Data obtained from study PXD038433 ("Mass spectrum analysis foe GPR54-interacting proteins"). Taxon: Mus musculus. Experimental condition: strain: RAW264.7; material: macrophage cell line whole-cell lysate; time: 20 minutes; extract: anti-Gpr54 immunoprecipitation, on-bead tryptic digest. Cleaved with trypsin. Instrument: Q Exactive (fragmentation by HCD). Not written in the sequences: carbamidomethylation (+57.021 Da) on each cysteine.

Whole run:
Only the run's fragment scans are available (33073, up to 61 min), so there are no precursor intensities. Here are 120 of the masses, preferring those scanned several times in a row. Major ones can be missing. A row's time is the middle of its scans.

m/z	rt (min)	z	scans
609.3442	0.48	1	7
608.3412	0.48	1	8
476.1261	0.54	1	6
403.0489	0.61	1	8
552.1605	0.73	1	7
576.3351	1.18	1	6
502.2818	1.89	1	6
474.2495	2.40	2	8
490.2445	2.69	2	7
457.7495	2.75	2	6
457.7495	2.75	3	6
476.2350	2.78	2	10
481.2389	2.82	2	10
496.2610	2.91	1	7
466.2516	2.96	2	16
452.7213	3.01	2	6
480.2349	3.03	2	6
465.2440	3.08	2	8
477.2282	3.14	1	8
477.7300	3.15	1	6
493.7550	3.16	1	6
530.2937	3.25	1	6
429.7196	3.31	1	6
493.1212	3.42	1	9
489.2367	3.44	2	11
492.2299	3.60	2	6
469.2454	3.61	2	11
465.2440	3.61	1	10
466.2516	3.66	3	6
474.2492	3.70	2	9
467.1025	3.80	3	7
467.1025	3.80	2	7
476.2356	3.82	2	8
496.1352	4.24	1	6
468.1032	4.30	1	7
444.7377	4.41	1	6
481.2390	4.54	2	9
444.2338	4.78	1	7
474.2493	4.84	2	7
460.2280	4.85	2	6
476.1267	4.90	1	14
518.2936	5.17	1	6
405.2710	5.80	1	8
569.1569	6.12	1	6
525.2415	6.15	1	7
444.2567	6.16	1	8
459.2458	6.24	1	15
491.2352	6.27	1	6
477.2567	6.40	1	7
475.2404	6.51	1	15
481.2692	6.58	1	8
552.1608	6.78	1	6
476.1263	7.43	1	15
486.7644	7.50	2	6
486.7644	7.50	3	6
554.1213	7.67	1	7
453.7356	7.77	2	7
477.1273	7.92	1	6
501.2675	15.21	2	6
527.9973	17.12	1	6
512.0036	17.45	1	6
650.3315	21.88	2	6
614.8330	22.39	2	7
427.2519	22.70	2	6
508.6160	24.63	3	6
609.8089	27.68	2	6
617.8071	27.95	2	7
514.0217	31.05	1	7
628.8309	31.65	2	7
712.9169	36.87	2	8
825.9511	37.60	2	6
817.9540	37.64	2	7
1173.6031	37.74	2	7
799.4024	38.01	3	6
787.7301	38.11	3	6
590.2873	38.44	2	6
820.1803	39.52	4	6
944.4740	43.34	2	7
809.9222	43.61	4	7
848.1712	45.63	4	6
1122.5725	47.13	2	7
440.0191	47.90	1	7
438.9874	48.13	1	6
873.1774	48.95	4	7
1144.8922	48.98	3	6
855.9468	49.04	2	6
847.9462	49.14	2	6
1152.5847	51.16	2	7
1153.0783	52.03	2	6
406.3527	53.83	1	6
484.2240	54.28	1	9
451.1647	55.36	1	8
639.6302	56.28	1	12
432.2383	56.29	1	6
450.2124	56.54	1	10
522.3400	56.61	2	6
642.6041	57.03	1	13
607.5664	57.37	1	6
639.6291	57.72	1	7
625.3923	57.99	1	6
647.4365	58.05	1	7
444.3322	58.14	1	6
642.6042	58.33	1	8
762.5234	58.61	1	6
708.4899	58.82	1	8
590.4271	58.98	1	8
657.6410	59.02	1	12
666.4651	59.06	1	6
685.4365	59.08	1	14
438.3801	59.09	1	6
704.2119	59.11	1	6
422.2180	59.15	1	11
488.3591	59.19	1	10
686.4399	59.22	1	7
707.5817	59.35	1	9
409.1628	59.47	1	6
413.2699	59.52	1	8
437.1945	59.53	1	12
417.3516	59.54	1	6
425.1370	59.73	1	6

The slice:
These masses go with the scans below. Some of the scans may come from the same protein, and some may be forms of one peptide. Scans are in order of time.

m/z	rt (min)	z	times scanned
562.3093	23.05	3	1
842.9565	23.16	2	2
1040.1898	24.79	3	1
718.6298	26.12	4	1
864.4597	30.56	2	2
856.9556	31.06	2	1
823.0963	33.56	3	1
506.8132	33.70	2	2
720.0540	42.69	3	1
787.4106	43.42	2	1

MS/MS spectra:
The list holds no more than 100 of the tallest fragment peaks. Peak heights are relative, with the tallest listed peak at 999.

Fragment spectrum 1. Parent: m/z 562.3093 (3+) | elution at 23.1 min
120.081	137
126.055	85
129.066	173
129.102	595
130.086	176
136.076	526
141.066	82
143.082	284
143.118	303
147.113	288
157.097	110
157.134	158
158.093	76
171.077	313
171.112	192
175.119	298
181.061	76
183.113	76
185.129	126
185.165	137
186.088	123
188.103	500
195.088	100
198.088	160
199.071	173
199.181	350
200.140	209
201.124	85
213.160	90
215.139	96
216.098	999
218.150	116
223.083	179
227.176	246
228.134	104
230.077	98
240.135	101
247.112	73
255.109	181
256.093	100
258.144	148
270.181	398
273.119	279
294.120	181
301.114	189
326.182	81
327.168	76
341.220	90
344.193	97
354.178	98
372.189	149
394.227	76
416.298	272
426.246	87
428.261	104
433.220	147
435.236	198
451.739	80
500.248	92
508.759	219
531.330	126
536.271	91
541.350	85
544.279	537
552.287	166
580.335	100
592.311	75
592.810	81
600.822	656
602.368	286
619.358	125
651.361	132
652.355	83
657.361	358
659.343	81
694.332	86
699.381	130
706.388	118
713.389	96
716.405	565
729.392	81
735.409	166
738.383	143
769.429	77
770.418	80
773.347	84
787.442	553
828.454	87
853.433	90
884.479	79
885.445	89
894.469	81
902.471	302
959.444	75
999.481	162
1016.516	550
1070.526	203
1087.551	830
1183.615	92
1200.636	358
Leading candidate: NTGVILANDANADRLK
Conf.: 0.99
Other possibilities: none
What each peak is:
147.113: y1
416.298: y3
531.330: y4
602.368: y5
716.405: y6
787.442: y7
394.227: y7(2+)
902.471: y8
451.739: y8(2+)
1016.516: y9
508.759: y9(2+)
1087.551: y10
544.279: y10(2+)
1200.636: y11
600.822: y11(2+)
657.361: y12(2+)
735.409: y14(2+)
216.098: b2
273.119: b3
372.189: b4
129.102: y1-H2O
130.086: y1-NH3
200.140: y3-NH3(2+)
699.381: y6-NH3
769.429: y7-H2O
770.418: y7-NH3
885.445: y8-NH3
999.481: y9-NH3
500.248: y9-NH3(2+)
1070.526: y10-NH3
1183.615: y11-NH3
592.311: y11-NH3(2+)
198.088: b2-H2O
199.071: b2-NH3
255.109: b3-H2O
256.093: b3-NH3
354.178: b4-H2O
188.103: a2
344.193: a4
157.097: internal-GV
157.134: internal-LA-CO
158.093: internal-AN-CO
185.129: internal-LA
185.165: internal-VI-CO
186.088: internal-AN
199.181: internal-IL-CO
213.160: internal-VI
227.176: internal-IL
230.077: internal-ND
240.135: internal-TGV-H2O
258.144: internal-TGV
270.181: internal-GVI
301.114: internal-AND
592.810: y11-NH3(2+) iso1

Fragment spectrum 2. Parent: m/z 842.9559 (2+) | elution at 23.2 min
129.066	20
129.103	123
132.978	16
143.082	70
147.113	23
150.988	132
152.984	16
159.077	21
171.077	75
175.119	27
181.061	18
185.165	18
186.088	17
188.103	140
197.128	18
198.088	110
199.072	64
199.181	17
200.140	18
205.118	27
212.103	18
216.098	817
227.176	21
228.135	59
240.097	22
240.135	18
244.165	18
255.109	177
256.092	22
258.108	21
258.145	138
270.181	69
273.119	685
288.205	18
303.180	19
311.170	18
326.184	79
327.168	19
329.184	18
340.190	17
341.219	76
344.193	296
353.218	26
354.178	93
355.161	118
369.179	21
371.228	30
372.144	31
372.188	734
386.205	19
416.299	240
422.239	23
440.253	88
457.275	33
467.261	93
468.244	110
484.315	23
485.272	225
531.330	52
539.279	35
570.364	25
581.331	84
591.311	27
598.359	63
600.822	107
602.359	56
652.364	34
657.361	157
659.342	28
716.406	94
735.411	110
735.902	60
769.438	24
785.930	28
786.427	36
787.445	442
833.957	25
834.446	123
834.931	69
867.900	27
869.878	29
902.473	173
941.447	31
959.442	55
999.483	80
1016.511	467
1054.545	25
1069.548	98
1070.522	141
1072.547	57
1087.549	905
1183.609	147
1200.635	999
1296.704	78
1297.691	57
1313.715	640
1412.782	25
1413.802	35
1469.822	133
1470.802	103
Same neutral mass as scan 1, in a different charge state and at about the same time. Recurring here: that scan's y7, y8, y9, y10, y11, y11(2+), y12(2+) and y14(2+).
Leading candidate: NTGVILANDANADRLK
Conf.: 0.99
Other possibilities: none
What each peak is:
147.113: y1
416.299: y3
531.330: y4
602.359: y5
716.406: y6
787.445: y7
902.473: y8
1016.511: y9
1087.549: y10
1200.635: y11
600.822: y11(2+)
1313.715: y12
657.361: y12(2+)
1412.782: y13
1469.822: y14
735.411: y14(2+)
785.930: y15(2+)
216.098: b2
273.119: b3
372.188: b4
485.272: b5
598.359: b6
129.103: y1-H2O
769.438: y7-H2O
999.483: y9-NH3
1069.548: y10-H2O
1070.522: y10-NH3
1183.609: y11-NH3
1296.704: y12-NH3
198.088: b2-H2O
199.072: b2-NH3
255.109: b3-H2O
256.092: b3-NH3
354.178: b4-H2O
355.161: b4-NH3
467.261: b5-H2O
468.244: b5-NH3
581.331: b6-NH3
652.364: b7-NH3
188.103: a2
344.193: a4
457.275: a5
570.364: a6
833.957: precursor-H2O(2+)
834.446: precursor-NH3(2+)
159.077: internal-TG
186.088: internal-AN
199.181: internal-IL-CO
227.176: internal-IL
240.135: internal-TGV-H2O
258.145: internal-TGV
270.181: internal-GVI
371.228: internal-TGVI
786.427: y15(2+) iso1

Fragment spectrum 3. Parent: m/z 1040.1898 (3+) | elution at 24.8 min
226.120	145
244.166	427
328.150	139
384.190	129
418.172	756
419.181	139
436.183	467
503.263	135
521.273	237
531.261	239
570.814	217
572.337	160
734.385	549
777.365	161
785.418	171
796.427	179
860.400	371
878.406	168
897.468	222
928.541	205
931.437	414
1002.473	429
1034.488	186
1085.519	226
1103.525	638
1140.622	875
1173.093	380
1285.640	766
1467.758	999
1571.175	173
Leading candidate: FSNSIPQPHAGNSAAATPTEPDLKDQVTPK
Conf.: 0.90
Other possibilities: none
What each peak is:
244.166: y2
572.337: y5
928.541: y8
1140.622: y10
570.814: y10(2+)
1467.758: y13
734.385: y13(2+)
1173.093: y23(2+)
1285.640: y25(2+)
436.183: b4
418.172: b4-H2O
226.120: internal-PQ
328.150: internal-PTE

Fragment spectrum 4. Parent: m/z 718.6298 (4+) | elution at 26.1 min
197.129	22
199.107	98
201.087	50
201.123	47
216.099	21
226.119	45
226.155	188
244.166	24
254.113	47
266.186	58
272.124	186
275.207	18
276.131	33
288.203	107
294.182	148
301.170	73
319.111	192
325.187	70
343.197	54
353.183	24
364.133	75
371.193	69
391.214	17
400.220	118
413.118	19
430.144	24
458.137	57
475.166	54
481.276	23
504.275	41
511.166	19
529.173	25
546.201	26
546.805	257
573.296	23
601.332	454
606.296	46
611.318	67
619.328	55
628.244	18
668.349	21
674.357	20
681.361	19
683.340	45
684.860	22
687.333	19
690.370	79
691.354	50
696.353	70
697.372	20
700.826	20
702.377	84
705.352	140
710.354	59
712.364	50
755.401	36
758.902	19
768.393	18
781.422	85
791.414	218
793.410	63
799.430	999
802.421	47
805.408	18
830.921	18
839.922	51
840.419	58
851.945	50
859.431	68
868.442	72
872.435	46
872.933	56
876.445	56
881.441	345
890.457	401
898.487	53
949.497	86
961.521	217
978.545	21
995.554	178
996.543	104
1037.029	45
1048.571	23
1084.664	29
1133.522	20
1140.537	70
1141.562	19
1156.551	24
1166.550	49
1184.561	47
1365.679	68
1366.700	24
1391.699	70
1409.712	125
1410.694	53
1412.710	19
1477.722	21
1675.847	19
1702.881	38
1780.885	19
Leading candidate: EAAVPKPSAPSRVEDSGTPPVPTPSEIR
Conf.: 0.90
Other possibilities: none
What each peak is:
288.203: y2
504.275: y4
601.332: y5
301.170: y5(2+)
702.377: y6
799.430: y7
400.220: y7(2+)
995.554: y9
546.805: y10(2+)
201.087: b2
272.124: b3
371.193: b4
839.922: b17(2+)
890.457: b18(2+)
1037.029: b21(2+)
781.422: y7-H2O
391.214: y7-H2O(2+)
254.113: b3-H2O
353.183: b4-H2O
830.921: b17-H2O(2+)
881.441: b18-H2O(2+)
343.197: a4
197.129: internal-VP
199.107: internal-TP
226.155: internal-PK
294.182: internal-PPV
481.276: internal-PKPSA
840.419: b17(2+) iso1

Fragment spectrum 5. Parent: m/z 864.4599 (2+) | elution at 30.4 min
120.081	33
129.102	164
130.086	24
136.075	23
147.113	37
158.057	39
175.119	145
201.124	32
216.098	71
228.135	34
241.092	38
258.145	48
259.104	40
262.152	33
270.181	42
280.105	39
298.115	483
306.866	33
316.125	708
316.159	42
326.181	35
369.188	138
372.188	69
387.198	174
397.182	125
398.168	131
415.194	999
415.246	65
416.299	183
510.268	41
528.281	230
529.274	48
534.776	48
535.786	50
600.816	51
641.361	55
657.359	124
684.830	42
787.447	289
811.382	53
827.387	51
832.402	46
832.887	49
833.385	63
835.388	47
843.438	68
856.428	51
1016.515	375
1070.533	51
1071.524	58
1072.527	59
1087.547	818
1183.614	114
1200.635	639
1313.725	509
Compared with scan 1, the neutral mass is about 43.00 Da heavier. The peaks in common include that scan's y1, y3, y7, y9, y10, y11, y11(2+) and y12(2+). Moved by the same mass: that scan's b2 to 259.104, b3 to 316.125, b4 to 415.194.
Leading candidate: [Carbamyl]-NTGVILANDANADRLK
Conf.: 0.75
Other possibilities: none
What each peak is:
147.113: y1
416.299: y3
787.447: y7
1016.515: y9
1087.547: y10
1200.635: y11
600.816: y11(2+)
1313.725: y12
657.359: y12(2+)
158.057: b1
259.104: b2
316.125: b3
415.194: b4
528.281: b5
641.361: b6
129.102: y1-H2O
130.086: y1-NH3
1070.533: y10-NH3
1183.614: y11-NH3
241.092: b2-H2O
298.115: b3-H2O
397.182: b4-H2O
398.168: b4-NH3
510.268: b5-H2O
387.198: a4
258.145: internal-TGV
270.181: internal-GVI

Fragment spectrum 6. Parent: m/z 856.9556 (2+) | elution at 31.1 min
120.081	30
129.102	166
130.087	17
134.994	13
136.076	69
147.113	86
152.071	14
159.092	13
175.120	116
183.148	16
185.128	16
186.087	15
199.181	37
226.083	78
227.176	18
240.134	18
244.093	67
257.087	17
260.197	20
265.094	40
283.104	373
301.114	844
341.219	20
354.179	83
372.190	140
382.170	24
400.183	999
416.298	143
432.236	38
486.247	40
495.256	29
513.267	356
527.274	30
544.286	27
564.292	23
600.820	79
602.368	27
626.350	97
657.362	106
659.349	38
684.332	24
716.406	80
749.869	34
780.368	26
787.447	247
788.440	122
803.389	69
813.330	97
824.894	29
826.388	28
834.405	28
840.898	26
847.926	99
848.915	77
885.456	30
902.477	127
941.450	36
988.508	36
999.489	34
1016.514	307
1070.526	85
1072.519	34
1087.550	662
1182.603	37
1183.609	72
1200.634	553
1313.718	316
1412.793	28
Relative to scan 1, the neutral mass is about 27.99 Da heavier. The peaks in common include that scan's y6, y7, y8, y9, y10, y11, y11(2+) and y12(2+). Shifted by that mass: scan 1's b2 to 244.093, b3 to 301.114, b4 to 400.183.
Leading candidate: [Formyl]-NTGVILANDANADRLK
Conf.: 0.90
Other possibilities: none
What each peak is:
147.113: y1
260.197: y2
416.298: y3
602.368: y5
716.406: y6
787.447: y7
902.477: y8
1016.514: y9
1087.550: y10
1200.634: y11
600.820: y11(2+)
1313.718: y12
657.362: y12(2+)
1412.793: y13
244.093: b2
301.114: b3
400.183: b4
513.267: b5
626.350: b6
129.102: y1-H2O
130.087: y1-NH3
999.489: y9-NH3
1070.526: y10-NH3
1183.609: y11-NH3
226.083: b2-H2O
283.104: b3-H2O
382.170: b4-H2O
495.256: b5-H2O
372.190: a4
185.128: internal-LA
186.087: internal-AN
199.181: internal-IL-CO
227.176: internal-IL

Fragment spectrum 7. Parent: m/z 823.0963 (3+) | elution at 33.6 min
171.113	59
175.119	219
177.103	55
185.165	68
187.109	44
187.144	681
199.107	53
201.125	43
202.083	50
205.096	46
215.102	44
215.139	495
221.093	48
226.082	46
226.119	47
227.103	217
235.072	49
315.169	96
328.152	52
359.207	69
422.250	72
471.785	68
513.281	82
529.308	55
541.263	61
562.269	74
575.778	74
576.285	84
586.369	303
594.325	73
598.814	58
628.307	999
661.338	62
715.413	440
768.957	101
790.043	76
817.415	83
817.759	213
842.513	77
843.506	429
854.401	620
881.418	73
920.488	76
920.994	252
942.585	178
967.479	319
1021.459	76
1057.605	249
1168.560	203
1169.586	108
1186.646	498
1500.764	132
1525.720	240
Leading candidate: NRIEDPEINSIEDVKEGQLLR
Conf.: 0.99
Other possibilities: none
What each peak is:
175.119: y1
586.369: y5
715.413: y6
843.506: y7
422.250: y7(2+)
942.585: y8
471.785: y8(2+)
1057.605: y9
529.308: y9(2+)
1186.646: y10
920.488: y16(2+)
513.281: b4
628.307: b5
854.401: b7
967.479: b8
541.263: b9(2+)
1168.560: b10
1525.720: b13
575.778: b10-H2O(2+)
817.415: precursor-NH3(3+)
187.109: internal-DV-CO
199.107: internal-PE-CO
201.125: internal-SI
202.083: internal-NS
215.102: internal-DV
227.103: internal-PE
315.169: internal-INS
576.285: b10-H2O(2+) iso1

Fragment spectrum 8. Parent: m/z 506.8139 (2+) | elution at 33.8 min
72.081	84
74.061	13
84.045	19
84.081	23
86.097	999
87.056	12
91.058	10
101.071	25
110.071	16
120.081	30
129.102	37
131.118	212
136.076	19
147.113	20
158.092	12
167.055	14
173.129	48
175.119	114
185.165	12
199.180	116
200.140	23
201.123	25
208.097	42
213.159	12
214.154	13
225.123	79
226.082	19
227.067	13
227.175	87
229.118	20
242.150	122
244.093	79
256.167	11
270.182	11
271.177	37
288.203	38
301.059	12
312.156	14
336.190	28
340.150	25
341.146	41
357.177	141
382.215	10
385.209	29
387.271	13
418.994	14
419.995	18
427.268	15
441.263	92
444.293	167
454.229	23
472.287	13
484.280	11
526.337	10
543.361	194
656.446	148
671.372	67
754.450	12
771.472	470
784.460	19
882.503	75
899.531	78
Leading candidate: IQDIVGVLR
Conf.: 0.99
Other possibilities: none
What each peak is:
175.119: y1
288.203: y2
387.271: y3
444.293: y4
543.361: y5
656.446: y6
771.472: y7
899.531: y8
242.150: b2
357.177: b3
158.092: y1-NH3
271.177: y2-NH3
427.268: y4-NH3
526.337: y5-NH3
754.450: y7-NH3
882.503: y8-NH3
441.263: y8-H2O(2+)
225.123: b2-NH3
340.150: b3-NH3
214.154: a2
185.165: internal-IV-CO
201.123: internal-DI-CO
213.159: internal-IV
229.118: internal-DI
244.093: internal-QD
256.167: internal-VGV
270.182: internal-IVG
385.209: internal-DIVG
72.081: Imm-V
84.045: Imm-Q-NH3
86.097: Imm-L/I
101.071: Imm-Q

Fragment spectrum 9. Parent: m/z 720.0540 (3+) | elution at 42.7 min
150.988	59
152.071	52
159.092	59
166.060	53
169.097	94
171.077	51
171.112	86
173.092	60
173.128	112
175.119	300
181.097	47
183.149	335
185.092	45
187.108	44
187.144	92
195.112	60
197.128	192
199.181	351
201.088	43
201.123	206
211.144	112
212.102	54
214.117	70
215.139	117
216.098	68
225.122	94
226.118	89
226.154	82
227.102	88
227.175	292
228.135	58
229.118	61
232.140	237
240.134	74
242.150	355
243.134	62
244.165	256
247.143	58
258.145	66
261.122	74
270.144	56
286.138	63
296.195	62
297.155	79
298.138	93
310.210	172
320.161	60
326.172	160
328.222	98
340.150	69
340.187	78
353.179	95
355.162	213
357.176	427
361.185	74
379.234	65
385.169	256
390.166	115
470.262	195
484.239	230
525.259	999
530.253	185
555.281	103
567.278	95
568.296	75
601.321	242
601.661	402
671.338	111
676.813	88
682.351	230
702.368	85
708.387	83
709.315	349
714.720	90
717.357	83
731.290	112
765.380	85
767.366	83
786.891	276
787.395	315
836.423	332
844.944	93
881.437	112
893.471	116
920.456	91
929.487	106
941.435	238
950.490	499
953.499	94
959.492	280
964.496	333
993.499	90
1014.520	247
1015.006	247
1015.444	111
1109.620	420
Relative to scan 8, this peptide measures about 1145.53 Da heavier. The peaks in common include that scan's b2, b3 and y1.
Leading candidate: IQDIVGVLRDFGAQREEGR
Conf.: 0.90
Other possibilities: none
What each peak is:
175.119: y1
232.140: y2
361.185: y3
181.097: y3(2+)
525.259: y9(2+)
717.357: y12(2+)
844.944: y15(2+)
682.351: y18(3+)
242.150: b2
357.176: b3
470.262: b4
1109.620: b10
786.891: y14-NH3(2+)
836.423: y15-NH3(2+)
950.490: y17-NH3(2+)
1014.520: y18-NH3(2+)
225.122: b2-NH3
340.150: b3-NH3
708.387: b7-NH3
787.395: y14-NH3(2+) iso1

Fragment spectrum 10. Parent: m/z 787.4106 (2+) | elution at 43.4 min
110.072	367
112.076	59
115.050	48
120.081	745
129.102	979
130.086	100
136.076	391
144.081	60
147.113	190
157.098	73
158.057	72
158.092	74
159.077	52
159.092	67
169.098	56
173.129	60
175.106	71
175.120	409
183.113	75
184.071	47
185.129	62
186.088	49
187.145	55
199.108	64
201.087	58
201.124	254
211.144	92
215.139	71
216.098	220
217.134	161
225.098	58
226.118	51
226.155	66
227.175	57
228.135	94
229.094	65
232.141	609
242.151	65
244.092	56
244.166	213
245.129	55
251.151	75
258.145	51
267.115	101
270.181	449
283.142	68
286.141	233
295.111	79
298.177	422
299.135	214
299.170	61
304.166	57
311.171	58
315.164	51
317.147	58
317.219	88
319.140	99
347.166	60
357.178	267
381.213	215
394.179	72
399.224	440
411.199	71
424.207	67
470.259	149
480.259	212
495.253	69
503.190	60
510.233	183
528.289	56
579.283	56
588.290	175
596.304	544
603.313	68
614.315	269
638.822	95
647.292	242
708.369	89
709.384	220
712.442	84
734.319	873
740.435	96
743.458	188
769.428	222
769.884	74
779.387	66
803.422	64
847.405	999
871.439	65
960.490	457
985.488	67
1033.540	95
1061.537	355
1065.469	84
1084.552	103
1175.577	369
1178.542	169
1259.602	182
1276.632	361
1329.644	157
Leading candidate: [Formyl]-LGVTNTIISHYDGR
Conf.: 0.90
Other possibilities: none
What each peak is:
175.120: y1
232.141: y2
347.166: y3
510.233: y4
647.292: y5
734.319: y6
847.405: y7
424.207: y7(2+)
960.490: y8
1061.537: y9
1175.577: y10
588.290: y10(2+)
1276.632: y11
638.822: y11(2+)
199.108: b2
298.177: b3
399.224: b4
614.315: b6
158.092: y1-NH3
579.283: y10-H2O(2+)
1259.602: y11-NH3
381.213: b4-H2O
495.253: b5-H2O
596.304: b6-H2O
709.384: b7-H2O
270.181: a3
129.102: internal-GV-CO
157.098: internal-GV
173.129: internal-VT-CO
183.113: internal-VT-H2O
187.145: internal-TI-CO
201.124: internal-VT
215.139: internal-TI
216.098: internal-TN
225.098: internal-SH
227.175: internal-II
258.145: internal-GVT
299.135: internal-TNT-H2O
315.164: internal-VTN
317.147: internal-TNT
503.190: internal-SHYD
110.072: Imm-H
136.076: Imm-Y

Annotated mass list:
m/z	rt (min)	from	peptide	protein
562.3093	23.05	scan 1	NTGVILANDANADRLK	Nop2
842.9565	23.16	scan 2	NTGVILANDANADRLK	Nop2
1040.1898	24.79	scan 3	FSNSIPQPHAGNSAAATPTEPDLKDQVTPK	Nop2
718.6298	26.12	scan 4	EAAVPKPSAPSRVEDSGTPPVPTPSEIR	a variant or close relative of Nop2
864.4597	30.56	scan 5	[Carbamyl]-NTGVILANDANADRLK (uncertain)	Nop2, if the peptide is right
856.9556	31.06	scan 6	[Formyl]-NTGVILANDANADRLK	Nop2
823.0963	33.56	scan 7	NRIEDPEINSIEDVKEGQLLR	Pdcd11
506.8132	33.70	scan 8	IQDIVGVLR	Nop2
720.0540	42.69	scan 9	IQDIVGVLRDFGAQREEGR	Nop2
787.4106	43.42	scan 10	[Formyl]-LGVTNTIISHYDGR	Nop2

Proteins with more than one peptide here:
- Scans 1, 2, 3, 4, 6, 8, 9 and 10: 6 peptides of 28S rRNA (cytosine-C(5))-methyltransferase (Nop2, Q922K7) or of its close relatives. Scan 5 may belong here too.